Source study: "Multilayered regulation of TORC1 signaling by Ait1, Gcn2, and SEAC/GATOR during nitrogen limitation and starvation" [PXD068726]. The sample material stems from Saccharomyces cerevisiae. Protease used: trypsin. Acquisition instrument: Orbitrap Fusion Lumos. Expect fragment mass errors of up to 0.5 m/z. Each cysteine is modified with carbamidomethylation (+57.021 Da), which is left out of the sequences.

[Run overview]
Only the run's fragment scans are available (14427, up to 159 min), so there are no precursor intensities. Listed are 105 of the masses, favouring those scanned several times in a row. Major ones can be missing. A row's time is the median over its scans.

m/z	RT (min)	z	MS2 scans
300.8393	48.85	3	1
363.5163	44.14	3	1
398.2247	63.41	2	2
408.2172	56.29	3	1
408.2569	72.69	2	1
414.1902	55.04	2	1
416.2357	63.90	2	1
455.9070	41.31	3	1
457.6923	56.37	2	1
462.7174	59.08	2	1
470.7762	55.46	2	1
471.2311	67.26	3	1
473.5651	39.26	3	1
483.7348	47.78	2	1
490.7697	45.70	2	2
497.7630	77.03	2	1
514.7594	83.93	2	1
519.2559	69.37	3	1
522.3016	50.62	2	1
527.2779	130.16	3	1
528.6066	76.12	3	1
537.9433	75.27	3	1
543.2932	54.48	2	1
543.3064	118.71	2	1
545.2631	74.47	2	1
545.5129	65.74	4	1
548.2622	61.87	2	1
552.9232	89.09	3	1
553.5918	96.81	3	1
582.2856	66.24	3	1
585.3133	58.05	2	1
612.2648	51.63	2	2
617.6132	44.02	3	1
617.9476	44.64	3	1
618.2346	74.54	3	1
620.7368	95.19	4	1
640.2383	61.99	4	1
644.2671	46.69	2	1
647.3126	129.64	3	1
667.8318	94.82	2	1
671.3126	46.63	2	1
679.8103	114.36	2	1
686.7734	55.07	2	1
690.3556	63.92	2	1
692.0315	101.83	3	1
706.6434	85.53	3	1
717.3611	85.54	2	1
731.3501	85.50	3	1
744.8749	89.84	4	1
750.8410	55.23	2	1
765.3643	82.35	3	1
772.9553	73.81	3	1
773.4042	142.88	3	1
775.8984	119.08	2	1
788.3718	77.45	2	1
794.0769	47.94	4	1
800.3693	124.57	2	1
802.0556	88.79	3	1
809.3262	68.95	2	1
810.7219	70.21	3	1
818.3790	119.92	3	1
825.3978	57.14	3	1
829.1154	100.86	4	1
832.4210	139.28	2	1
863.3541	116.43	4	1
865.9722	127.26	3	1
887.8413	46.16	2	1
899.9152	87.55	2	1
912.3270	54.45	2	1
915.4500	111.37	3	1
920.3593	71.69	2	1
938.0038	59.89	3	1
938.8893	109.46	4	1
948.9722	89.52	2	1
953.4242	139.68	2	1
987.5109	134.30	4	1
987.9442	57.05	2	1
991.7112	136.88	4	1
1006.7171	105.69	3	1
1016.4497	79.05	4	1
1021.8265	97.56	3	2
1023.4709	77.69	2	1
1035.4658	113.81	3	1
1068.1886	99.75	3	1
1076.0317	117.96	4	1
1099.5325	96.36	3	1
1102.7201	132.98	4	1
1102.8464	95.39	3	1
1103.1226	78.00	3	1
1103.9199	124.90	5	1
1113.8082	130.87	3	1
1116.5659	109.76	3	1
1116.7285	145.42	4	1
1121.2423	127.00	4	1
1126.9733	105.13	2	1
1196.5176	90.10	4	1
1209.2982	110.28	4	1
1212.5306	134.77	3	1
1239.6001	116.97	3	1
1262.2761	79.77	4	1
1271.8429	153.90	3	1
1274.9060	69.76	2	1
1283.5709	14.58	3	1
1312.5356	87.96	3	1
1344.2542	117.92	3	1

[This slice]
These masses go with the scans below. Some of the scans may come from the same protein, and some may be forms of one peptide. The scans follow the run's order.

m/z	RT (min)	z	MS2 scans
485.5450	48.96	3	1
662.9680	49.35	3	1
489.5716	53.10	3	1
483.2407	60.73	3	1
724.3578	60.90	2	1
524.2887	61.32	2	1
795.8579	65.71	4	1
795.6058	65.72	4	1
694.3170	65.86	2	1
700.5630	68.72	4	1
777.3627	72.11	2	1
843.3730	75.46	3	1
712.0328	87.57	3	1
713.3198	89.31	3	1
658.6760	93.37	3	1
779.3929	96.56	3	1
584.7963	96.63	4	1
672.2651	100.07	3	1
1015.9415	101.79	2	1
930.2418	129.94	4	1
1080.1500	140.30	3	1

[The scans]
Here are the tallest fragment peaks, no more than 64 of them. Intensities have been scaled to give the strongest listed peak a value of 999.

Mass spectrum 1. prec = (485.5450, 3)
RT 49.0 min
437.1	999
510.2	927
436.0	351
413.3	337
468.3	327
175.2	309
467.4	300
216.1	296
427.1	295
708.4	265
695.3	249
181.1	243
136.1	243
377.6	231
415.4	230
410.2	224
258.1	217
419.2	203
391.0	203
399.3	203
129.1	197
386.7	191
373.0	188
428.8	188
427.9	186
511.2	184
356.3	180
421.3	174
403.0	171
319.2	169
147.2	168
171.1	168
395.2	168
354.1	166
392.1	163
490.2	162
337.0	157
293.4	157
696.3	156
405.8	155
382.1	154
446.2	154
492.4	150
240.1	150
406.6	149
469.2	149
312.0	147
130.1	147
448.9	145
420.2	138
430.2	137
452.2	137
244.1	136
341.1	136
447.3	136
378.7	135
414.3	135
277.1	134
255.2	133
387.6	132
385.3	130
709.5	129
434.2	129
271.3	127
Interpretation: SQYGSGS(+79.97)PTPTHR
Certainty: 55%
Alternative assignments: SQYGS(+79.97)GSPTPTHR (20%); SQY(+79.97)GSGSPTPTHR (10%)
The doubt is over which residue is modified.
Source protein: Uncharacterized vacuolar membrane protein YNL115C (YNL115C, P53925) (or a close relative)
Matched peaks (best match):
437.1	999 ?
510.2	927 y4 or y9++
436.0	351 ?
413.3	337 y3
468.3	327 ?
175.2	309 y1
467.4	300 ?
216.1	296 b2
427.1	295 ?
708.4	265 y6
695.3	249 ?
181.1	243 ?
136.1	243 Y immonium
377.6	231 ?
415.4	230 ?
410.2	224 ?
258.1	217 ?
419.2	203 ?
391.0	203 ?
399.3	203 ?
129.1	197 ?
386.7	191 ?
373.0	188 ?
428.8	188 ?
427.9	186 ?
511.2	184 ?
356.3	180 ?
421.3	174 ?
403.0	171 ?
319.2	169 ?
147.2	168 ?
171.1	168 ?
395.2	168 y3-H2O
354.1	166 ?
392.1	163 ?
490.2	162 ?
337.0	157 ?
293.4	157 ?
696.3	156 ?
405.8	155 ?
382.1	154 ?
446.2	154 ?
492.4	150 ?
240.1	150 ?
406.6	149 ?
469.2	149 ?
312.0	147 ?
130.1	147 ?
448.9	145 ?
420.2	138 ?
430.2	137 ?
452.2	137 ?
244.1	136 ?
341.1	136 ?
447.3	136 ?
378.7	135 ?
414.3	135 ?
277.1	134 ?
255.2	133 ?
387.6	132 ?
385.3	130 ?
709.5	129 y6 13C
434.2	129 ?
271.3	127 ?

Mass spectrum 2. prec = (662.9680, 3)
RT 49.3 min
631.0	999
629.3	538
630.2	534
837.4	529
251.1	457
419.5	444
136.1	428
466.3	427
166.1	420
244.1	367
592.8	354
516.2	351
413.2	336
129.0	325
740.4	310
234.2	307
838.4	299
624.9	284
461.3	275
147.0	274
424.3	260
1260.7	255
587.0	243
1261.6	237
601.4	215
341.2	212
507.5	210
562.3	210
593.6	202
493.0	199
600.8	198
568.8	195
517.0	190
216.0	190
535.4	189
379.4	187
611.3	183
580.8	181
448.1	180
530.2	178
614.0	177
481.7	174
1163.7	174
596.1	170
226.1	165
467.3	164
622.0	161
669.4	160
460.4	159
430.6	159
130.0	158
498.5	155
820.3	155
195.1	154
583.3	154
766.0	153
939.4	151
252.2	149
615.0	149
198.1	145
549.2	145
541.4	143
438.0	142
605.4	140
Interpretation: IHGSAYPGGET(+79.97)PAQQHEK
Certainty: 99%
Source protein: Retrograde regulation protein 3 (RTG3, P38165)
Matched peaks:
631.0	999 ?
629.3	538 b6
630.2	534 ?
837.4	529 y7
251.1	457 b2
419.5	444 y7++
136.1	428 Y immonium
466.3	427 b5
166.1	420 ?
244.1	367 ?
592.8	354 ?
516.2	351 ?
413.2	336 y3
129.0	325 y1-H2O
740.4	310 y6
234.2	307 ?
838.4	299 y7 13C
624.9	284 ?
461.3	275 ?
147.0	274 y1
424.3	260 ?
1260.7	255 ?
587.0	243 ?
1261.6	237 ?
601.4	215 ?
341.2	212 ?
507.5	210 ?
562.3	210 ?
593.6	202 ?
493.0	199 ?
600.8	198 ?
568.8	195 ?
517.0	190 ?
216.0	190 ?
535.4	189 ?
379.4	187 ?
611.3	183 ?
580.8	181 ?
448.1	180 ?
530.2	178 ?
614.0	177 ?
481.7	174 ?
1163.7	174 ?
596.1	170 ?
226.1	165 ?
467.3	164 b5 13C
622.0	161 ?
669.4	160 y5
460.4	159 ?
430.6	159 ?
130.0	158 ?
498.5	155 ?
820.3	155 ?
195.1	154 ?
583.3	154 ?
766.0	153 ?
939.4	151 ?
252.2	149 ?
615.0	149 ?
198.1	145 b4++
549.2	145 ?
541.4	143 y4
438.0	142 ?
605.4	140 ?

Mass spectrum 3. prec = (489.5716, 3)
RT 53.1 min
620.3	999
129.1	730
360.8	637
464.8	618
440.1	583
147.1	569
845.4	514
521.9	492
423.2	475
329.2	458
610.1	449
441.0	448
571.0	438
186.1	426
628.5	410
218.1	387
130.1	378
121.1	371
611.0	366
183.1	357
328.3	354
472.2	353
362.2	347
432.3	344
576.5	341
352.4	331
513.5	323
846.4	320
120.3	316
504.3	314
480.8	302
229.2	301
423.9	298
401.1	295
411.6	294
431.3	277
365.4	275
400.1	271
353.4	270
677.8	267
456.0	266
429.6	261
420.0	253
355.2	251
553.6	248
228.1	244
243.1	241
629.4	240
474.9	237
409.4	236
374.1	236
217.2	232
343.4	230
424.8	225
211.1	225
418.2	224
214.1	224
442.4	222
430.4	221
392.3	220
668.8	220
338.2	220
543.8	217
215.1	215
Interpretation: LNVNT(+79.97)PKEEGSAK
Certainty: 99%
Source protein: Factor arrest protein 8 (FAR8, Q05040)
Matched peaks:
620.3	999 y6 or y11++
129.1	730 y1-H2O
360.8	637 ?
464.8	618 ?
440.1	583 ?
147.1	569 y1
845.4	514 y8
521.9	492 ?
423.2	475 y8++
329.2	458 ?
610.1	449 ?
441.0	448 ?
571.0	438 y10++
186.1	426 ?
628.5	410 ?
218.1	387 y2
130.1	378 ?
121.1	371 ?
611.0	366 ?
183.1	357 ?
328.3	354 ?
472.2	353 ?
362.2	347 y4
432.3	344 ?
576.5	341 b11-H3PO4++
352.4	331 ?
513.5	323 ?
846.4	320 y8 13C
120.3	316 ?
504.3	314 b9-H3PO4++
480.8	302 ?
229.2	301 ?
423.9	298 ?
401.1	295 ?
411.6	294 ?
431.3	277 ?
365.4	275 ?
400.1	271 ?
353.4	270 ?
677.8	267 y12++
456.0	266 ?
429.6	261 ?
420.0	253 ?
355.2	251 ?
553.6	248 ?
228.1	244 b2
243.1	241 ?
629.4	240 ?
474.9	237 ?
409.4	236 ?
374.1	236 ?
217.2	232 ?
343.4	230 ?
424.8	225 ?
211.1	225 b2-NH3
418.2	224 ?
214.1	224 ?
442.4	222 ?
430.4	221 ?
392.3	220 ?
668.8	220 ?
338.2	220 ?
543.8	217 ?
215.1	215 ?

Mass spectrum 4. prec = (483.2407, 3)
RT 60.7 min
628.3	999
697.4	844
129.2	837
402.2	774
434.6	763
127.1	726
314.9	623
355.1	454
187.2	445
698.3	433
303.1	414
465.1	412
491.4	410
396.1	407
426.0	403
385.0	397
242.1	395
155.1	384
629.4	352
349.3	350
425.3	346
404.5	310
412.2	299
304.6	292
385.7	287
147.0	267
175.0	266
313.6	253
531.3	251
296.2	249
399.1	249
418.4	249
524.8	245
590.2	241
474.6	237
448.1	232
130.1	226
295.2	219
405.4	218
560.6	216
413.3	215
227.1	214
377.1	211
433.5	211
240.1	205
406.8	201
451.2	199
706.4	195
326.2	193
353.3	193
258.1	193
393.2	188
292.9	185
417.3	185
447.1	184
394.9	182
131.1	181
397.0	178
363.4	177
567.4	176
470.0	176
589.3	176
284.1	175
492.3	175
Interpretation: GPEQLKS(+79.97)PEVQR
Certainty: 99%
Source protein: Protein SPA2 (SPA2, P23201)
Matched peaks:
628.3	999 y5
697.4	844 ?
129.2	837 ?
402.2	774 y3
434.6	763 ?
127.1	726 a2
314.9	623 ?
355.1	454 ?
187.2	445 ?
698.3	433 ?
303.1	414 y2
465.1	412 ?
491.4	410 ?
396.1	407 ?
426.0	403 ?
385.0	397 ?
242.1	395 ?
155.1	384 b2
629.4	352 y5 13C
349.3	350 ?
425.3	346 ?
404.5	310 ?
412.2	299 b4
304.6	292 ?
385.7	287 ?
147.0	267 ?
175.0	266 y1
313.6	253 ?
531.3	251 y4
296.2	249 ?
399.1	249 ?
418.4	249 ?
524.8	245 ?
590.2	241 ?
474.6	237 ?
448.1	232 ?
130.1	226 ?
295.2	219 ?
405.4	218 ?
560.6	216 ?
413.3	215 ?
227.1	214 ?
377.1	211 ?
433.5	211 ?
240.1	205 ?
406.8	201 ?
451.2	199 ?
706.4	195 ?
326.2	193 ?
353.3	193 ?
258.1	193 ?
393.2	188 ?
292.9	185 ?
417.3	185 ?
447.1	184 ?
394.9	182 ?
131.1	181 ?
397.0	178 ?
363.4	177 ?
567.4	176 ?
470.0	176 ?
589.3	176 ?
284.1	175 b3
492.3	175 ?

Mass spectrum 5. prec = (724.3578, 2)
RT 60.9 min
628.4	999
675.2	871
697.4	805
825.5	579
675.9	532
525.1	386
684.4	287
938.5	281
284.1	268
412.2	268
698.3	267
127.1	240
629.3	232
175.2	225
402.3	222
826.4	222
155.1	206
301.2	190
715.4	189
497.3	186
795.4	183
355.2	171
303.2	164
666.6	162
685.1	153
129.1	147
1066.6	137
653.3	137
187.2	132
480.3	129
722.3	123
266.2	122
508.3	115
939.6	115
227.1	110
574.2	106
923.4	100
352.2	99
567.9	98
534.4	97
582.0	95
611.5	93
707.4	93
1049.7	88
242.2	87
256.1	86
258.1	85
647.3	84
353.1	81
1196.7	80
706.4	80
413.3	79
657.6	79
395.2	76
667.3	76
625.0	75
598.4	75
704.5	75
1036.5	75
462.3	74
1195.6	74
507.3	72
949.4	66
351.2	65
The same neutral mass as scan 4, at another charge and at about the same time. Recurring here: that scan's b2, b3, b4, y1, y2, y3 and y5.
Interpretation: GPEQLKS(+79.97)PEVQR
Certainty: 99%
Source protein: Protein SPA2 (SPA2, P23201)
Matched peaks:
628.4	999 y5
675.2	871 parent-H3PO4++
697.4	805 y6-H3PO4
825.5	579 y7-H3PO4
675.9	532 ?
525.1	386 b5
684.4	287 ?
938.5	281 y8-H3PO4
284.1	268 b3
412.2	268 b4
698.3	267 y6-H3PO4 13C
127.1	240 a2
629.3	232 y5 13C
175.2	225 y1
402.3	222 y3
826.4	222 y7-H3PO4 13C
155.1	206 b2
301.2	190 ?
715.4	189 parent-H2O++
497.3	186 a5
795.4	183 y6
355.2	171 ?
303.2	164 y2
666.6	162 ?
685.1	153 ?
129.1	147 ?
1066.6	137 y9-H3PO4
653.3	137 b6
187.2	132 ?
480.3	129 ?
722.3	123 b7-H3PO4
266.2	122 b3-H2O
508.3	115 b5-NH3
939.6	115 y8-H3PO4 13C
227.1	110 ?
574.2	106 ?
923.4	100 y7
352.2	99 ?
567.9	98 ?
534.4	97 ?
582.0	95 ?
611.5	93 ?
707.4	93 ?
1049.7	88 ?
242.2	87 ?
256.1	86 a3
258.1	85 ?
647.3	84 y10++
353.1	81 ?
1196.7	80 ?
706.4	80 ?
413.3	79 ?
657.6	79 ?
395.2	76 b4-NH3
667.3	76 ?
625.0	75 ?
598.4	75 y10-H3PO4++
704.5	75 ?
1036.5	75 y8
462.3	74 y7++
1195.6	74 y10-H3PO4
507.3	72 b5-H2O
949.4	66 ?
351.2	65 ?

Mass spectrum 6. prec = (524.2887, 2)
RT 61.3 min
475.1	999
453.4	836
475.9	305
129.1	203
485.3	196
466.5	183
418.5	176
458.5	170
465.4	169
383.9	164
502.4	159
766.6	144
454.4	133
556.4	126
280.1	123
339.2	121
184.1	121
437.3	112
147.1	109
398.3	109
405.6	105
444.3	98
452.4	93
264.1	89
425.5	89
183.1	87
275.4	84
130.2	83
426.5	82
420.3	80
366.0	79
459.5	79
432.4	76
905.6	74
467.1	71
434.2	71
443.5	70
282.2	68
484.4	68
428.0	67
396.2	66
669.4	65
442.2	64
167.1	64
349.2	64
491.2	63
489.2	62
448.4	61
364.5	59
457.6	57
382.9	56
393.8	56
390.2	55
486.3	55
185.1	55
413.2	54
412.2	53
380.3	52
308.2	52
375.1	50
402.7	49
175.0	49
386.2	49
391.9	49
Interpretation: NS(+79.97)PLAPIKK
Certainty: 99%
Source protein: Protein SPA2 (SPA2, P23201)
Matched peaks:
475.1	999 parent-H3PO4++
453.4	836 ?
475.9	305 ?
129.1	203 y1-H2O
485.3	196 y4
466.5	183 ?
418.5	176 y8-H3PO4++
458.5	170 ?
465.4	169 b5-H3PO4
383.9	164 y7++
502.4	159 ?
766.6	144 y7
454.4	133 ?
556.4	126 y5
280.1	123 ?
339.2	121 ?
184.1	121 b2-H3PO4
437.3	112 ?
147.1	109 y1
398.3	109 ?
405.6	105 ?
444.3	98 ?
452.4	93 ?
264.1	89 b2-H2O
425.5	89 ?
183.1	87 ?
275.4	84 y2
130.2	83 ?
426.5	82 ?
420.3	80 ?
366.0	79 ?
459.5	79 ?
432.4	76 ?
905.6	74 ?
467.1	71 ?
434.2	71 ?
443.5	70 ?
282.2	68 b2
484.4	68 ?
428.0	67 ?
396.2	66 ?
669.4	65 y6
442.2	64 ?
167.1	64 ?
349.2	64 ?
491.2	63 ?
489.2	62 ?
448.4	61 ?
364.5	59 ?
457.6	57 ?
382.9	56 ?
393.8	56 ?
390.2	55 ?
486.3	55 y4 13C
185.1	55 ?
413.2	54 ?
412.2	53 ?
380.3	52 ?
308.2	52 ?
375.1	50 ?
402.7	49 ?
175.0	49 ?
386.2	49 ?
391.9	49 ?

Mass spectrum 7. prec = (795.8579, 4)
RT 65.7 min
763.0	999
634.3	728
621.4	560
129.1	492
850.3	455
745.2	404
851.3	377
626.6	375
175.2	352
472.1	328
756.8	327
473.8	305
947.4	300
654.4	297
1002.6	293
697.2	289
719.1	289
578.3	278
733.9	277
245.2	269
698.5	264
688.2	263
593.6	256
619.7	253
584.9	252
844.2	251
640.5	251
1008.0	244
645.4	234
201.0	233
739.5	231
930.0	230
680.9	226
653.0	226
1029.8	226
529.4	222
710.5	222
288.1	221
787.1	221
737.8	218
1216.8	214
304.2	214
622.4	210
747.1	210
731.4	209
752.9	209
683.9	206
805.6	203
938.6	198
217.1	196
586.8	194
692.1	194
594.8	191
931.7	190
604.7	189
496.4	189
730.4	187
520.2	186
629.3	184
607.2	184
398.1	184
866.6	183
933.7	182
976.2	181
Interpretation: KSSVAALS(+79.97)PFTNNHHASSGQNNSENSEER isolated at M+1
Certainty: 45%
Alternative assignments: KSS(+79.97)VAALSPFTNNHHASSGQNNSENSEER isolated at M+1 (25%); KS(+79.97)SVAALSPFTNNHHASSGQNNSENSEER isolated at M+1 (20%)
The doubt is over which residue is modified.
Source protein: Retrograde regulation protein 3 (RTG3, P38165)
Matched peaks (best match):
763.0	999 y6
634.3	728 y5
621.4	560 ?
129.1	492 ?
850.3	455 y7
745.2	404 ?
851.3	377 ?
626.6	375 ?
175.2	352 y1
472.1	328 ?
756.8	327 ?
473.8	305 ?
947.4	300 y8-NH3
654.4	297 ?
1002.6	293 b20-H3PO4++ or b28+++
697.2	289 ?
719.1	289 b14-H3PO4++
578.3	278 ?
733.9	277 ?
245.2	269 ?
698.5	264 ?
688.2	263 ?
593.6	256 b12-H3PO4++
619.7	253 ?
584.9	252 ?
844.2	251 ?
640.5	251 ?
1008.0	244 ?
645.4	234 ?
201.0	233 ?
739.5	231 ?
930.0	230 ?
680.9	226 ?
653.0	226 ?
1029.8	226 ?
529.4	222 ?
710.5	222 ?
288.1	221 ?
787.1	221 ?
737.8	218 ?
1216.8	214 ?
304.2	214 y2
622.4	210 ?
747.1	210 ?
731.4	209 ?
752.9	209 ?
683.9	206 ?
805.6	203 ?
938.6	198 b19-H3PO4++
217.1	196 y3++
586.8	194 ?
692.1	194 ?
594.8	191 ?
931.7	190 ?
604.7	189 ?
496.4	189 ?
730.4	187 ?
520.2	186 y4
629.3	184 ?
607.2	184 ?
398.1	184 ?
866.6	183 b17-H3PO4++
933.7	182 ?
976.2	181 ?

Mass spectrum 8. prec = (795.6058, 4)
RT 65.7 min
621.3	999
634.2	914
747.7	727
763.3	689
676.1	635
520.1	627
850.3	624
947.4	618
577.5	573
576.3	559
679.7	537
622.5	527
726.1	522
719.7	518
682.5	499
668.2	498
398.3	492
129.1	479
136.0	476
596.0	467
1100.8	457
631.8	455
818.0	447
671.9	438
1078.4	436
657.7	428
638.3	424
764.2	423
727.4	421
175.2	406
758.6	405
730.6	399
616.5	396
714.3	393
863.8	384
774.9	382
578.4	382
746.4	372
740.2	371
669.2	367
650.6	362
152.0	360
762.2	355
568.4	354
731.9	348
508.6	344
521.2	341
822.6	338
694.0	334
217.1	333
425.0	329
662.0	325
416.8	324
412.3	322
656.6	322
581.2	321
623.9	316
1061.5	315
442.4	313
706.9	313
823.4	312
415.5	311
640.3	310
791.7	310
Interpretation: KSSVAALS(+79.97)PFTNNHHASSGQNNSENSEER
Certainty: 60%
Alternative assignments: KSSVAALSPFT(+79.97)NNHHASSGQNNSENSEER (10%); KSS(+79.97)VAALSPFTNNHHASSGQNNSENSEER (10%); KS(+79.97)SVAALSPFTNNHHASSGQNNSENSEER (10%)
The doubt is over which residue is modified.
Source protein: Retrograde regulation protein 3 (RTG3, P38165)
Matched peaks (best match):
621.3	999 ?
634.2	914 y5
747.7	727 ?
763.3	689 y6
676.1	635 ?
520.1	627 y4
850.3	624 y7
947.4	618 ?
577.5	573 ?
576.3	559 ?
679.7	537 ?
622.5	527 ?
726.1	522 ?
719.7	518 ?
682.5	499 ?
668.2	498 ?
398.3	492 ?
129.1	479 ?
136.0	476 ?
596.0	467 ?
1100.8	457 ?
631.8	455 ?
818.0	447 ?
671.9	438 ?
1078.4	436 y9
657.7	428 ?
638.3	424 ?
764.2	423 y6 13C
727.4	421 ?
175.2	406 y1
758.6	405 ?
730.6	399 ?
616.5	396 ?
714.3	393 ?
863.8	384 ?
774.9	382 ?
578.4	382 ?
746.4	372 ?
740.2	371 ?
669.2	367 ?
650.6	362 ?
152.0	360 ?
762.2	355 ?
568.4	354 ?
731.9	348 ?
508.6	344 ?
521.2	341 ?
822.6	338 ?
694.0	334 ?
217.1	333 ?
425.0	329 ?
662.0	325 ?
416.8	324 ?
412.3	322 ?
656.6	322 ?
581.2	321 ?
623.9	316 ?
1061.5	315 ?
442.4	313 ?
706.9	313 ?
823.4	312 ?
415.5	311 ?
640.3	310 ?
791.7	310 ?

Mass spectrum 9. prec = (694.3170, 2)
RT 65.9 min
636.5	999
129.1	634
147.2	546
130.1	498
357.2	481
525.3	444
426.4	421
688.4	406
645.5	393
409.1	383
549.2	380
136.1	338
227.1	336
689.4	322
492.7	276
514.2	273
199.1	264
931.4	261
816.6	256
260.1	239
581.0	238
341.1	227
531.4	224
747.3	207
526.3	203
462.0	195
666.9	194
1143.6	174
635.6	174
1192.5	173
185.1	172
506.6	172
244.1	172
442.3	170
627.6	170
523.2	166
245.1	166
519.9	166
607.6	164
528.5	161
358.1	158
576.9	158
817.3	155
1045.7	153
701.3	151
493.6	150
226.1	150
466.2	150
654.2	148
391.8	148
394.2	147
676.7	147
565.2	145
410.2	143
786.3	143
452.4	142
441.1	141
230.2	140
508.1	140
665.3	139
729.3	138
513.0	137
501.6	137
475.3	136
Interpretation: EDNDKYVS(+79.97)PIK
Certainty: 99%
Source protein: Protein SPA2 (SPA2, P23201)
Matched peaks:
636.5	999 ?
129.1	634 y1-H2O
147.2	546 y1
130.1	498 ?
357.2	481 y3
525.3	444 y5-H3PO4
426.4	421 y4-H3PO4
688.4	406 y6-H3PO4
645.5	393 parent-H3PO4++
409.1	383 y7-H3PO4++
549.2	380 ?
136.1	338 Y immonium
227.1	336 b2-H2O
689.4	322 ?
492.7	276 ?
514.2	273 ?
199.1	264 ?
931.4	261 y8-H3PO4
816.6	256 y7-H3PO4
260.1	239 y2
581.0	238 ?
341.1	227 b3-H2O
531.4	224 ?
747.3	207 b6-H2O
526.3	203 y5-H3PO4 13C
462.0	195 ?
666.9	194 ?
1143.6	174 y9 or b10-H3PO4
635.6	174 ?
1192.5	173 ?
185.1	172 ?
506.6	172 ?
244.1	172 ?
442.3	170 ?
627.6	170 ?
523.2	166 ?
245.1	166 ?
519.9	166 ?
607.6	164 ?
528.5	161 ?
358.1	158 y3 13C
576.9	158 ?
817.3	155 ?
1045.7	153 y9-H3PO4
701.3	151 ?
493.6	150 ?
226.1	150 ?
466.2	150 ?
654.2	148 ?
391.8	148 ?
394.2	147 ?
676.7	147 ?
565.2	145 ?
410.2	143 ?
786.3	143 y6
452.4	142 ?
441.1	141 ?
230.2	140 ?
508.1	140 ?
665.3	139 ?
729.3	138 ?
513.0	137 ?
501.6	137 ?
475.3	136 ?

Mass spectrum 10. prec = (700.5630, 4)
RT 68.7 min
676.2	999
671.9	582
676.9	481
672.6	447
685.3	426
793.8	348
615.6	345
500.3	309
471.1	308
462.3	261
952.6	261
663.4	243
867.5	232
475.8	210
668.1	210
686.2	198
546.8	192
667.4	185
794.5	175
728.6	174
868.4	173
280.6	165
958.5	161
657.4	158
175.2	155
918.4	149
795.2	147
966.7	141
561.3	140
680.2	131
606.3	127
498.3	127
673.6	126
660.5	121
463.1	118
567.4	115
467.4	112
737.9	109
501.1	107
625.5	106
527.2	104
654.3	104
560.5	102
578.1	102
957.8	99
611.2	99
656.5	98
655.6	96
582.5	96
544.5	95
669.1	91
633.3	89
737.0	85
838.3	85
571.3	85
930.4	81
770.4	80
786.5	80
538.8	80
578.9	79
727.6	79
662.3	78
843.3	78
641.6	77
Interpretation: RIDDANIS(+79.97)TFNENHTNSTENRDR
Certainty: 50%
Alternative assignments: RIDDANIST(+79.97)FNENHTNSTENRDR (45%)
The doubt is over which residue is modified.
Source protein: Uncharacterized vacuolar membrane protein YNL115C (YNL115C, P53925) (or a close relative)
Matched peaks (best match):
676.2	999 parent-H3PO4++++
671.9	582 ?
676.9	481 ?
672.6	447 y11++
685.3	426 b6
793.8	348 y13++
615.6	345 b11-H3PO4++ or y10++
500.3	309 b4
471.1	308 ?
462.3	261 ?
952.6	261 ?
663.4	243 ?
867.5	232 y14++ or b8-H3PO4
475.8	210 ?
668.1	210 ?
686.2	198 b6 13C
546.8	192 ?
667.4	185 b6-H2O
794.5	175 ?
728.6	174 ?
868.4	173 ?
280.6	165 ?
958.5	161 ?
657.4	158 ?
175.2	155 y1
918.4	149 y15++
795.2	147 ?
966.7	141 ?
561.3	140 ?
680.2	131 ?
606.3	127 ?
498.3	127 ?
673.6	126 ?
660.5	121 ?
463.1	118 ?
567.4	115 ?
467.4	112 ?
737.9	109 ?
501.1	107 b4 13C
625.5	106 ?
527.2	104 ?
654.3	104 ?
560.5	102 y4
578.1	102 ?
957.8	99 ?
611.2	99 ?
656.5	98 ?
655.6	96 ?
582.5	96 ?
544.5	95 ?
669.1	91 ?
633.3	89 ?
737.0	85 y12++ or b13-H3PO4++
838.3	85 ?
571.3	85 b5
930.4	81 ?
770.4	80 ?
786.5	80 ?
538.8	80 ?
578.9	79 ?
727.6	79 ?
662.3	78 ?
843.3	78 b22-H3PO4+++
641.6	77 b16+++

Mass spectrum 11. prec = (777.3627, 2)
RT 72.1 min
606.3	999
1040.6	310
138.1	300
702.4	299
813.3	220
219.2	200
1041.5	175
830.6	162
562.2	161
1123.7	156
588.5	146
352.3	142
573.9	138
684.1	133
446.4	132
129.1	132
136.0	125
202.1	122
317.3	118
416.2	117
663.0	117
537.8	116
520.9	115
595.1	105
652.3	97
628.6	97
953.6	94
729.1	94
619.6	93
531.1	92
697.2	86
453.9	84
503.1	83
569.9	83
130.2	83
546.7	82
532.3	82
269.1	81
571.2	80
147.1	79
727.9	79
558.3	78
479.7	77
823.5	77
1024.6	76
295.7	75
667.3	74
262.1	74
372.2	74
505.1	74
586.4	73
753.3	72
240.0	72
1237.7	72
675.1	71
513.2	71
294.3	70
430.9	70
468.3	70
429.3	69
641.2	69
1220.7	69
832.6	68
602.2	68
Interpretation: AM(+15.99)NT(+79.97)PLQQQEGLK
Certainty: 99%
Source protein: Retrograde regulation protein 3 (RTG3, P38165)
Matched peaks:
606.3	999 ?
1040.6	310 y9
138.1	300 ?
702.4	299 y6
813.3	220 ?
219.2	200 b2
1041.5	175 y9 13C
830.6	162 ?
562.2	161 ?
1123.7	156 y10-H3PO4
588.5	146 ?
352.3	142 ?
573.9	138 ?
684.1	133 ?
446.4	132 y4
129.1	132 y1-H2O
136.0	125 ?
202.1	122 b2-NH3
317.3	118 y3
416.2	117 b4-H3PO4
663.0	117 ?
537.8	116 ?
520.9	115 y9++
595.1	105 ?
652.3	97 ?
628.6	97 ?
953.6	94 ?
729.1	94 ?
619.6	93 y11-H3PO4++
531.1	92 ?
697.2	86 ?
453.9	84 ?
503.1	83 ?
569.9	83 ?
130.2	83 ?
546.7	82 ?
532.3	82 ?
269.1	81 ?
571.2	80 ?
147.1	79 y1
727.9	79 ?
558.3	78 ?
479.7	77 ?
823.5	77 ?
1024.6	76 ?
295.7	75 ?
667.3	74 ?
262.1	74 ?
372.2	74 ?
505.1	74 ?
586.4	73 ?
753.3	72 ?
240.0	72 ?
1237.7	72 ?
675.1	71 ?
513.2	71 b5-H3PO4
294.3	70 ?
430.9	70 ?
468.3	70 ?
429.3	69 y4-NH3
641.2	69 ?
1220.7	69 ?
832.6	68 ?
602.2	68 ?

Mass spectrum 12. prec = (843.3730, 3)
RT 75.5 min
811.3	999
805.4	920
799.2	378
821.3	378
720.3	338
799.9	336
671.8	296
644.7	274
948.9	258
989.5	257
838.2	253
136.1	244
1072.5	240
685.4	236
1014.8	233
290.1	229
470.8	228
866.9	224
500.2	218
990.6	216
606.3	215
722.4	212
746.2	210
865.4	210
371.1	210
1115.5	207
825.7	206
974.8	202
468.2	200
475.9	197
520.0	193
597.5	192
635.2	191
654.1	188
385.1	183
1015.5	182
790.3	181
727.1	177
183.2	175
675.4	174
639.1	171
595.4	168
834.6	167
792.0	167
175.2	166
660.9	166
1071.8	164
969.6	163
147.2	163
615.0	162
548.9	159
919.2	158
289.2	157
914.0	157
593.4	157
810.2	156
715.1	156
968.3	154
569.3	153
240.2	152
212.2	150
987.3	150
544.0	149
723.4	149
Interpretation: RIDDANIS(+79.97)TFNENHTNSTENR
Certainty: 55%
Alternative assignments: RIDDANIST(+79.97)FNENHTNSTENR (40%)
The doubt is over which residue is modified.
Source protein: Uncharacterized vacuolar membrane protein YNL115C (YNL115C, P53925) (or a close relative)
Matched peaks (best match):
811.3	999 ?
805.4	920 b14-H3PO4++
799.2	378 ?
821.3	378 y7
720.3	338 y6
799.9	336 ?
671.8	296 ?
644.7	274 ?
948.9	258 ?
989.5	257 ?
838.2	253 ?
136.1	244 ?
1072.5	240 y9
685.4	236 b6
1014.8	233 ?
290.1	229 ?
470.8	228 ?
866.9	224 ?
500.2	218 b4
990.6	216 ?
606.3	215 y5
722.4	212 ?
746.2	210 ?
865.4	210 ?
371.1	210 ?
1115.5	207 ?
825.7	206 ?
974.8	202 ?
468.2	200 ?
475.9	197 ?
520.0	193 ?
597.5	192 ?
635.2	191 ?
654.1	188 ?
385.1	183 b3
1015.5	182 ?
790.3	181 ?
727.1	177 ?
183.2	175 ?
675.4	174 ?
639.1	171 ?
595.4	168 ?
834.6	167 ?
792.0	167 ?
175.2	166 y1
660.9	166 ?
1071.8	164 ?
969.6	163 ?
147.2	163 ?
615.0	162 ?
548.9	159 ?
919.2	158 ?
289.2	157 y2
914.0	157 ?
593.4	157 ?
810.2	156 ?
715.1	156 ?
968.3	154 ?
569.3	153 ?
240.2	152 ?
212.2	150 ?
987.3	150 ?
544.0	149 ?
723.4	149 ?

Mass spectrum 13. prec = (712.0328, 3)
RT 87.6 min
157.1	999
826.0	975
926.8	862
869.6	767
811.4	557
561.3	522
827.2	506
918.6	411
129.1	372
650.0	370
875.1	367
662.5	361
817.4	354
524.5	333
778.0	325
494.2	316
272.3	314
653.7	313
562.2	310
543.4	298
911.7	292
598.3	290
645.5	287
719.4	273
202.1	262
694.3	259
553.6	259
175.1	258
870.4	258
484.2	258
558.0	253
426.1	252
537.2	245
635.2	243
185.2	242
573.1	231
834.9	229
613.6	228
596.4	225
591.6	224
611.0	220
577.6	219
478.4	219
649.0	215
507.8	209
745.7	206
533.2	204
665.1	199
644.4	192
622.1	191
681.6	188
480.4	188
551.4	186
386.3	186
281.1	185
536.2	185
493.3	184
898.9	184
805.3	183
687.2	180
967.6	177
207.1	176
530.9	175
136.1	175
Interpretation: AINSPIIRPSS(+79.97)SNGVPTTSR
Certainty: 30%
Alternative assignments: AINSPIIRPSSS(+79.97)NGVPTTSR (30%); AINSPIIRPS(+79.97)SSNGVPTTSR (25%)
The doubt is over which residue is modified.
Source protein: Protein SPA2 (SPA2, P23201)
Matched peaks (best match):
157.1	999 a2 or y1-H2O
826.0	975 y16-H3PO4++ or y15++
926.8	862 ?
869.6	767 y17-H3PO4++
811.4	557 ?
561.3	522 y5
827.2	506 ?
918.6	411 y9 or y17++
129.1	372 ?
650.0	370 ?
875.1	367 y16++
662.5	361 ?
817.4	354 ?
524.5	333 ?
778.0	325 ?
494.2	316 ?
272.3	314 ?
653.7	313 ?
562.2	310 ?
543.4	298 y10++ or y5-H2O
911.7	292 ?
598.3	290 ?
645.5	287 ?
719.4	273 ?
202.1	262 ?
694.3	259 ?
553.6	259 ?
175.1	258 y1
870.4	258 ?
484.2	258 ?
558.0	253 ?
426.1	252 ?
537.2	245 ?
635.2	243 y12++
185.2	242 b2
573.1	231 ?
834.9	229 ?
613.6	228 ?
596.4	225 b6
591.6	224 ?
611.0	220 ?
577.6	219 ?
478.4	219 ?
649.0	215 ?
507.8	209 ?
745.7	206 ?
533.2	204 ?
665.1	199 ?
644.4	192 ?
622.1	191 ?
681.6	188 ?
480.4	188 ?
551.4	186 ?
386.3	186 b4
281.1	185 b3-H2O or y5++
536.2	185 ?
493.3	184 ?
898.9	184 ?
805.3	183 ?
687.2	180 ?
967.6	177 ?
207.1	176 ?
530.9	175 ?
136.1	175 ?

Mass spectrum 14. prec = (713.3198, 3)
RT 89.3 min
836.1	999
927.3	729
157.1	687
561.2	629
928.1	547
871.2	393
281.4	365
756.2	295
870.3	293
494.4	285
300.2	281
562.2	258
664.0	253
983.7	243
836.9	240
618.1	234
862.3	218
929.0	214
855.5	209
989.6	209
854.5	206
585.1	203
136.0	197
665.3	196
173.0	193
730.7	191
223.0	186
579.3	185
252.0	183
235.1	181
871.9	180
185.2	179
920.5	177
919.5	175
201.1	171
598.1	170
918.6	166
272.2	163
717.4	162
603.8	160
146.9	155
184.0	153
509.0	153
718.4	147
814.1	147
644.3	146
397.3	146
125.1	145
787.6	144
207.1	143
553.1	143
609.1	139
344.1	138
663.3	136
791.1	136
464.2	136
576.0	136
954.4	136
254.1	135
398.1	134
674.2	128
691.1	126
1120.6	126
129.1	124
Interpretation: S(+79.97)MVDDIYNHETASTPHIK
Certainty: 99%
Source protein: Uncharacterized protein YGR237C (YGR237C, P50089)
Matched peaks:
836.1	999 ?
927.3	729 ?
157.1	687 ?
561.2	629 y10++
928.1	547 ?
871.2	393 y15++
281.4	365 ?
756.2	295 y13++
870.3	293 ?
494.4	285 y4
300.2	281 b3-H3PO4
562.2	258 ?
664.0	253 ?
983.7	243 y9
836.9	240 ?
618.1	234 y11++
862.3	218 ?
929.0	214 ?
855.5	209 ?
989.6	209 ?
854.5	206 y8
585.1	203 ?
136.0	197 Y immonium
665.3	196 ?
173.0	193 ?
730.7	191 ?
223.0	186 ?
579.3	185 ?
252.0	183 ?
235.1	181 ?
871.9	180 ?
185.2	179 ?
920.5	177 y16++ or b8-H3PO4
919.5	175 ?
201.1	171 b2-H3PO4
598.1	170 ?
918.6	166 ?
272.2	163 ?
717.4	162 ?
603.8	160 ?
146.9	155 ?
184.0	153 ?
509.0	153 ?
718.4	147 ?
814.1	147 ?
644.3	146 b11-H3PO4++
397.3	146 y3
125.1	145 ?
787.6	144 ?
207.1	143 ?
553.1	143 ?
609.1	139 ?
344.1	138 ?
663.3	136 ?
791.1	136 ?
464.2	136 ?
576.0	136 ?
954.4	136 ?
254.1	135 ?
398.1	134 ?
674.2	128 ?
691.1	126 ?
1120.6	126 y10
129.1	124 y1-H2O

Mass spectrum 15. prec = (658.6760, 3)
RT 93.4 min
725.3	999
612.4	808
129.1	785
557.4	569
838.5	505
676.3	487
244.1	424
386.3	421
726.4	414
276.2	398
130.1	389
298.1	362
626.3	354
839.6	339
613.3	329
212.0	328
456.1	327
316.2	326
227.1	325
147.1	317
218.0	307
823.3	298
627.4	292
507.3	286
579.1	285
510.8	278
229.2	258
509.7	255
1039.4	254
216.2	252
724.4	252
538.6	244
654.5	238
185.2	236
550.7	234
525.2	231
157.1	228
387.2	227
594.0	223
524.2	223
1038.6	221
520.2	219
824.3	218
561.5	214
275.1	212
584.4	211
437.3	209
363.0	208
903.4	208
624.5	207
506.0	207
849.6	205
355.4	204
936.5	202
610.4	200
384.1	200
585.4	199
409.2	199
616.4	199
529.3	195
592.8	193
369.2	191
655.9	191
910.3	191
Interpretation: KSGLPEPNSQIVS(+79.97)PELAK
Certainty: 99%
Source protein: Protein SPA2 (SPA2, P23201)
Matched peaks:
725.3	999 y7-H3PO4
612.4	808 b6
129.1	785 y1-H2O
557.4	569 y5
838.5	505 y8-H3PO4
676.3	487 ?
244.1	424 ?
386.3	421 b4
726.4	414 y7-H3PO4 13C
276.2	398 ?
130.1	389 ?
298.1	362 ?
626.3	354 parent-H3PO4+++
839.6	339 y8-H3PO4 13C
613.3	329 b6 13C
212.0	328 ?
456.1	327 b9++
316.2	326 ?
227.1	325 ?
147.1	317 y1
218.0	307 y2
823.3	298 y7 or b8
627.4	292 ?
507.3	286 ?
579.1	285 ?
510.8	278 b10-H2O++
229.2	258 ?
509.7	255 ?
1039.4	254 ?
216.2	252 b2
724.4	252 y6
538.6	244 ?
654.5	238 ?
185.2	236 ?
550.7	234 ?
525.2	231 ?
157.1	228 ?
387.2	227 ?
594.0	223 ?
524.2	223 ?
1038.6	221 b10
520.2	219 b10++
824.3	218 ?
561.5	214 ?
275.1	212 ?
584.4	211 ?
437.3	209 ?
363.0	208 ?
903.4	208 ?
624.5	207 ?
506.0	207 ?
849.6	205 ?
355.4	204 b7++
936.5	202 y8
610.4	200 ?
384.1	200 ?
585.4	199 ?
409.2	199 ?
616.4	199 ?
529.3	195 ?
592.8	193 ?
369.2	191 b4-NH3
655.9	191 ?
910.3	191 b9

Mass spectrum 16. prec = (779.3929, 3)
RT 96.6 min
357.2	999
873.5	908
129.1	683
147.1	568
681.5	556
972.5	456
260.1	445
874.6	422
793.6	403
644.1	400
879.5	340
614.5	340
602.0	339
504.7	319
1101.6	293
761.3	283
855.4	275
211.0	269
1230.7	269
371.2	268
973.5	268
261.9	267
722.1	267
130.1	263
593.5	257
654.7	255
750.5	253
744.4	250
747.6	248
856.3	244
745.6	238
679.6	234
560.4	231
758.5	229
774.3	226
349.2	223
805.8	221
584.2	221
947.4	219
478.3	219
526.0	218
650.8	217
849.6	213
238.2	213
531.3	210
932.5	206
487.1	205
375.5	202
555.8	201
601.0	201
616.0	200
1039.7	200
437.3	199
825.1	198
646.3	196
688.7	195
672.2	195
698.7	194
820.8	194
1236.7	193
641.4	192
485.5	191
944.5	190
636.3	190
Interpretation: KPASFLNDVEEEES(+79.97)PVKPLK
Certainty: 99%
Source protein: Protein SPA2 (SPA2, P23201)
Matched peaks:
357.2	999 y3
873.5	908 b8
129.1	683 y1-H2O
147.1	568 y1
681.5	556 y6
972.5	456 b9
260.1	445 y2
874.6	422 b8 13C
793.6	403 ?
644.1	400 ?
879.5	340 y8-H3PO4
614.5	340 ?
602.0	339 ?
504.7	319 y9-H3PO4++
1101.6	293 b10
761.3	283 ?
855.4	275 b8-H2O
211.0	269 ?
1230.7	269 b11
371.2	268 ?
973.5	268 b9 13C
261.9	267 ?
722.1	267 ?
130.1	263 ?
593.5	257 ?
654.7	255 ?
750.5	253 y7-H3PO4
744.4	250 ?
747.6	248 ?
856.3	244 ?
745.6	238 ?
679.6	234 ?
560.4	231 ?
758.5	229 b7
774.3	226 ?
349.2	223 ?
805.8	221 ?
584.2	221 ?
947.4	219 ?
478.3	219 ?
526.0	218 ?
650.8	217 ?
849.6	213 ?
238.2	213 ?
531.3	210 b5
932.5	206 ?
487.1	205 b9++
375.5	202 ?
555.8	201 ?
601.0	201 ?
616.0	200 b11++
1039.7	200 ?
437.3	199 b8++
825.1	198 ?
646.3	196 ?
688.7	195 ?
672.2	195 ?
698.7	194 ?
820.8	194 ?
1236.7	193 ?
641.4	192 ?
485.5	191 y4
944.5	190 ?
636.3	190 ?

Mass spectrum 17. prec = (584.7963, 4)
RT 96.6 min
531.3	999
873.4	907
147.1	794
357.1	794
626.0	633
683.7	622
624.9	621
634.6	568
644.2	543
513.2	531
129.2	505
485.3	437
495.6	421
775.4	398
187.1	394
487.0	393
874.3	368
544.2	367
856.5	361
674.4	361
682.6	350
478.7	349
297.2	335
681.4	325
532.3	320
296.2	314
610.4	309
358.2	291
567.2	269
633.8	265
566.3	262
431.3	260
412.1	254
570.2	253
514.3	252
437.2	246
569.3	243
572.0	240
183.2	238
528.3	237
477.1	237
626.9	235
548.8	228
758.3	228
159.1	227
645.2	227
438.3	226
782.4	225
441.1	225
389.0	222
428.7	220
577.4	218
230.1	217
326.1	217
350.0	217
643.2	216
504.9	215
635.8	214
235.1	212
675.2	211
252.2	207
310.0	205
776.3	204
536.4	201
Same neutral mass as scan 16, at another charge and at about the same time. The peaks in common include that scan's b7, b8, b8++, b9++, y1, y3, y4 and y6.
Interpretation: KPASFLNDVEEEES(+79.97)PVKPLK
Certainty: 99%
Source protein: Protein SPA2 (SPA2, P23201)
Matched peaks:
531.3	999 b5
873.4	907 b8
147.1	794 y1
357.1	794 y3
626.0	633 ?
683.7	622 ?
624.9	621 ?
634.6	568 ?
644.2	543 b6
513.2	531 b5-H2O
129.2	505 ?
485.3	437 y4
495.6	421 ?
775.4	398 ?
187.1	394 ?
487.0	393 b9++
874.3	368 b8 13C
544.2	367 ?
856.5	361 ?
674.4	361 ?
682.6	350 ?
478.7	349 ?
297.2	335 b3
681.4	325 y6
532.3	320 b5 13C
296.2	314 ?
610.4	309 ?
358.2	291 ?
567.2	269 ?
633.8	265 y11-H3PO4++
566.3	262 ?
431.3	260 ?
412.1	254 ?
570.2	253 ?
514.3	252 ?
437.2	246 b8++
569.3	243 y10-H3PO4++
572.0	240 ?
183.2	238 ?
528.3	237 ?
477.1	237 ?
626.9	235 ?
548.8	228 ?
758.3	228 b7
159.1	227 ?
645.2	227 b6 13C
438.3	226 ?
782.4	225 ?
441.1	225 ?
389.0	222 ?
428.7	220 ?
577.4	218 ?
230.1	217 ?
326.1	217 ?
350.0	217 ?
643.2	216 ?
504.9	215 y9-H3PO4++
635.8	214 ?
235.1	212 ?
675.2	211 ?
252.2	207 ?
310.0	205 ?
776.3	204 ?
536.4	201 ?

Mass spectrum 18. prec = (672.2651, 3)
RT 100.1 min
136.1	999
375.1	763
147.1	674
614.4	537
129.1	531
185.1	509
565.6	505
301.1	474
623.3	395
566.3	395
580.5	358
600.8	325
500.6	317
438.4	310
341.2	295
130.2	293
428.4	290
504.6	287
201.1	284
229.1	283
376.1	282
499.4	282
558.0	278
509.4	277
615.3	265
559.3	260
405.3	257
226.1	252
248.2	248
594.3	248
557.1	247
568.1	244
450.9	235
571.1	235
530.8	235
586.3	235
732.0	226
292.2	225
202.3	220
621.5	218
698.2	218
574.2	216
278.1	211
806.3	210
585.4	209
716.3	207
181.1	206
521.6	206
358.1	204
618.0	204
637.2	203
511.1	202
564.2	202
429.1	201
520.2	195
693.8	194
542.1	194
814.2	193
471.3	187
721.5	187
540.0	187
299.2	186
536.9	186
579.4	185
Interpretation: HYS(+79.97)DDDDSSYQFVPMK isolated at M+1
Certainty: 40%
Alternative assignments: HYSDDDDS(+79.97)SYQFVPMK isolated at M+1 (25%); HYSDDDDSS(+79.97)YQFVPMK isolated at M+1 (15%); HYSDDDDSSY(+79.97)QFVPMK isolated at M+1 (5%)
The doubt is over which residue is modified.
Source protein: Protein SPA2 (SPA2, P23201)
Matched peaks (best match):
136.1	999 Y immonium
375.1	763 y3
147.1	674 y1
614.4	537 ?
129.1	531 y1-H2O
185.1	509 ?
565.6	505 ?
301.1	474 b2
623.3	395 ?
566.3	395 ?
580.5	358 ?
600.8	325 ?
500.6	317 y8++
438.4	310 ?
341.2	295 ?
130.2	293 ?
428.4	290 ?
504.6	287 ?
201.1	284 ?
229.1	283 ?
376.1	282 ?
499.4	282 ?
558.0	278 ?
509.4	277 ?
615.3	265 ?
559.3	260 ?
405.3	257 ?
226.1	252 ?
248.2	248 ?
594.3	248 ?
557.1	247 ?
568.1	244 ?
450.9	235 ?
571.1	235 ?
530.8	235 ?
586.3	235 ?
732.0	226 ?
292.2	225 b4++
202.3	220 ?
621.5	218 y5
698.2	218 b5
574.2	216 ?
278.1	211 y2
806.3	210 ?
585.4	209 ?
716.3	207 y12++
181.1	206 ?
521.6	206 ?
358.1	204 b6-H3PO4++ or y3-NH3
618.0	204 ?
637.2	203 ?
511.1	202 ?
564.2	202 ?
429.1	201 ?
520.2	195 ?
693.8	194 ?
542.1	194 ?
814.2	193 ?
471.3	187 ?
721.5	187 ?
540.0	187 ?
299.2	186 ?
536.9	186 ?
579.4	185 ?

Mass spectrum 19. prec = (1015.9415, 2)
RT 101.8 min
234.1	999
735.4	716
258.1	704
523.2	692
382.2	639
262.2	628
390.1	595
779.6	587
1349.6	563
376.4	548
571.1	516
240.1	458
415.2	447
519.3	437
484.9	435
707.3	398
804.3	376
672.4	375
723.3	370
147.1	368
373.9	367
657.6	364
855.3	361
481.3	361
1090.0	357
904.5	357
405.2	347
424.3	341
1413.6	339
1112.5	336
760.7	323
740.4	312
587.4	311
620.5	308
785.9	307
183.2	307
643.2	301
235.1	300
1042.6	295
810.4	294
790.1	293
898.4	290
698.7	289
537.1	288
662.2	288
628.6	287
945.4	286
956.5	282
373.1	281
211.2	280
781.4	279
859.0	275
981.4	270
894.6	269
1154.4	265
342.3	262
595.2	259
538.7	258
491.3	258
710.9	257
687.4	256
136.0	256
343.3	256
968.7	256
Interpretation: NFQEPLGNVES(+79.97)PDM(+15.99)TQK isolated at M+1
Certainty: 99%
Source protein: Protein SPA2 (SPA2, P23201)
Matched peaks:
234.1	999 a2
735.4	716 y6
258.1	704 ?
523.2	692 y4
382.2	639 ?
262.2	628 b2
390.1	595 b3
779.6	587 ?
1349.6	563 ?
376.4	548 y3
571.1	516 ?
240.1	458 ?
415.2	447 ?
519.3	437 b4
484.9	435 ?
707.3	398 ?
804.3	376 y7-H3PO4
672.4	375 ?
723.3	370 ?
147.1	368 y1
373.9	367 ?
657.6	364 ?
855.3	361 ?
481.3	361 ?
1090.0	357 ?
904.5	357 ?
405.2	347 ?
424.3	341 ?
1413.6	339 y13-H3PO4
1112.5	336 ?
760.7	323 ?
740.4	312 ?
587.4	311 ?
620.5	308 ?
785.9	307 ?
183.2	307 ?
643.2	301 ?
235.1	300 ?
1042.6	295 ?
810.4	294 ?
790.1	293 ?
898.4	290 ?
698.7	289 ?
537.1	288 ?
662.2	288 ?
628.6	287 ?
945.4	286 ?
956.5	282 ?
373.1	281 b3-NH3
211.2	280 ?
781.4	279 ?
859.0	275 ?
981.4	270 b9-H2O
894.6	269 ?
1154.4	265 ?
342.3	262 ?
595.2	259 ?
538.7	258 ?
491.3	258 a4
710.9	257 ?
687.4	256 ?
136.0	256 ?
343.3	256 ?
968.7	256 ?

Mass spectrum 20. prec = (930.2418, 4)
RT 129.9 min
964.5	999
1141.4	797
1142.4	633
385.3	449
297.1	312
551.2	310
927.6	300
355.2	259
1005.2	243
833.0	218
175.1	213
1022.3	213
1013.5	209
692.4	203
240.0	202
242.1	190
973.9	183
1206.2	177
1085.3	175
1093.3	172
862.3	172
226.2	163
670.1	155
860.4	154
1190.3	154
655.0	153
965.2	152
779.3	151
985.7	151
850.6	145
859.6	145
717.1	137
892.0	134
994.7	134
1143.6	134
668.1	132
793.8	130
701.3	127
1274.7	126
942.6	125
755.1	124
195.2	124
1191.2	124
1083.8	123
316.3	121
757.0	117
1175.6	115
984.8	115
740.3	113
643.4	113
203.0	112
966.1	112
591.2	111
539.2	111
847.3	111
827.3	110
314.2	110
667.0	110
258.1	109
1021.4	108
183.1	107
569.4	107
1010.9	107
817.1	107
Interpretation: MALQTQPAQLQEPQEPLSTLRPVSNPTIPS(+79.97)PLR
Certainty: 40%
Alternative assignments: MALQTQPAQLQEPQEPLSTLRPVSNPT(+79.97)IPSPLR (20%); MALQTQPAQLQEPQEPLS(+79.97)TLRPVSNPTIPSPLR (10%); MALQTQPAQLQEPQEPLSTLRPVS(+79.97)NPTIPSPLR (10%); something unlisted (20%)
The doubt is over which residue is modified.
Source protein: Lipid droplet organization protein LDO16 (LDO16, P40219) (or a close relative), if the peptide is right
Matched peaks (best match):
964.5	999 y17++
1141.4	797 y20++ or y21-H3PO4++
1142.4	633 ?
385.3	449 y3
297.1	312 ?
551.2	310 y5-H3PO4
927.6	300 ?
355.2	259 ?
1005.2	243 ?
833.0	218 ?
175.1	213 y1
1022.3	213 ?
1013.5	209 y18++
692.4	203 ?
240.0	202 ?
242.1	190 ?
973.9	183 ?
1206.2	177 ?
1085.3	175 ?
1093.3	172 ?
862.3	172 ?
226.2	163 ?
670.1	155 ?
860.4	154 ?
1190.3	154 y21++
655.0	153 ?
965.2	152 ?
779.3	151 ?
985.7	151 ?
850.6	145 ?
859.6	145 ?
717.1	137 ?
892.0	134 ?
994.7	134 ?
1143.6	134 ?
668.1	132 ?
793.8	130 ?
701.3	127 ?
1274.7	126 ?
942.6	125 ?
755.1	124 ?
195.2	124 ?
1191.2	124 ?
1083.8	123 ?
316.3	121 b3
757.0	117 ?
1175.6	115 ?
984.8	115 ?
740.3	113 ?
643.4	113 ?
203.0	112 b2
966.1	112 ?
591.2	111 ?
539.2	111 ?
847.3	111 ?
827.3	110 ?
314.2	110 ?
667.0	110 ?
258.1	109 ?
1021.4	108 ?
183.1	107 ?
569.4	107 ?
1010.9	107 ?
817.1	107 ?

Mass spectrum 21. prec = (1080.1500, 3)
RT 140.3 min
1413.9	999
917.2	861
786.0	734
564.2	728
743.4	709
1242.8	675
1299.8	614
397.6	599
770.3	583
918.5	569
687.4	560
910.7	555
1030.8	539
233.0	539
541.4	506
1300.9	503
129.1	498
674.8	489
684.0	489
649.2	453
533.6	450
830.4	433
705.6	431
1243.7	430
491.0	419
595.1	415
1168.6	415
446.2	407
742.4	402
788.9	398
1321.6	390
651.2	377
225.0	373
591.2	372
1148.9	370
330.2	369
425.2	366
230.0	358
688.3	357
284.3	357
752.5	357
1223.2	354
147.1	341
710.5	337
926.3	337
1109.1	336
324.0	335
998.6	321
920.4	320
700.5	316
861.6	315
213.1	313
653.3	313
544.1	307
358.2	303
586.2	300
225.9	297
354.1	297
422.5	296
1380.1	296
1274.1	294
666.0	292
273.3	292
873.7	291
Interpretation: no reliable match

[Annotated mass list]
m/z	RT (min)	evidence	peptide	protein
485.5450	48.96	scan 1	SQYGSGS(+79.97)PTPTHR (site uncertain)	YNL115C (or a close relative)
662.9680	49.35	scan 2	IHGSAYPGGET(+79.97)PAQQHEK	RTG3
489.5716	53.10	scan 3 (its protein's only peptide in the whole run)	LNVNT(+79.97)PKEEGSAK	FAR8 (rests on one peptide)
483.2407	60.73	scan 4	GPEQLKS(+79.97)PEVQR	SPA2
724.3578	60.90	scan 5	GPEQLKS(+79.97)PEVQR	SPA2
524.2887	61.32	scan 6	NS(+79.97)PLAPIKK	SPA2
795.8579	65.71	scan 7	KSSVAALS(+79.97)PFTNNHHASSGQNNSENSEER isolated at M+1 (site uncertain)	RTG3
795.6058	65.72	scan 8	KSSVAALS(+79.97)PFTNNHHASSGQNNSENSEER (site uncertain)	RTG3
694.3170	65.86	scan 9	EDNDKYVS(+79.97)PIK	SPA2
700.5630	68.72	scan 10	RIDDANIS(+79.97)TFNENHTNSTENRDR (site uncertain)	YNL115C (or a close relative)
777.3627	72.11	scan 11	AM(+15.99)NT(+79.97)PLQQQEGLK	RTG3
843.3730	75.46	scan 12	RIDDANIS(+79.97)TFNENHTNSTENR (site uncertain)	YNL115C (or a close relative)
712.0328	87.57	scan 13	AINSPIIRPSS(+79.97)SNGVPTTSR (site uncertain)	SPA2
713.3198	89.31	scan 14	S(+79.97)MVDDIYNHETASTPHIK	YGR237C
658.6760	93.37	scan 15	KSGLPEPNSQIVS(+79.97)PELAK	SPA2
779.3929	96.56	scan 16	KPASFLNDVEEEES(+79.97)PVKPLK	SPA2
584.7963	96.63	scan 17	KPASFLNDVEEEES(+79.97)PVKPLK	SPA2
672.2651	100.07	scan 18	HYS(+79.97)DDDDSSYQFVPMK isolated at M+1 (site uncertain)	SPA2
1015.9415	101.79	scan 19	NFQEPLGNVES(+79.97)PDM(+15.99)TQK isolated at M+1	SPA2
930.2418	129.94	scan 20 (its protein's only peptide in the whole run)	MALQTQPAQLQEPQEPLSTLRPVSNPTIPS(+79.97)PLR (only a guess)	LDO16 (or a close relative), if the peptide is right (rests on one peptide)
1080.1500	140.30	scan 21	not assigned	-

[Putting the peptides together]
- Scans 1, 10 and 12: 3 peptides of Uncharacterized vacuolar membrane protein YNL115C (YNL115C, P53925). These scans cover residues 215-250 of its 644 residues. Each could also come from a close relative.
- Scans 2, 7, 8 and 11: 3 peptides of Retrograde regulation protein 3 (RTG3, P38165). These scans cover residues 46-63, 147-159 and 369-397 of its 486 residues.
- Scans 4, 5, 6, 9, 13, 15, 16, 17, 18 and 19: 8 peptides of Protein SPA2 (SPA2, P23201). These scans cover residues 268-279, 572-591, 596-615, 639-649, 873-889, 1068-1094 and 1261-1276 of its 1466 residues.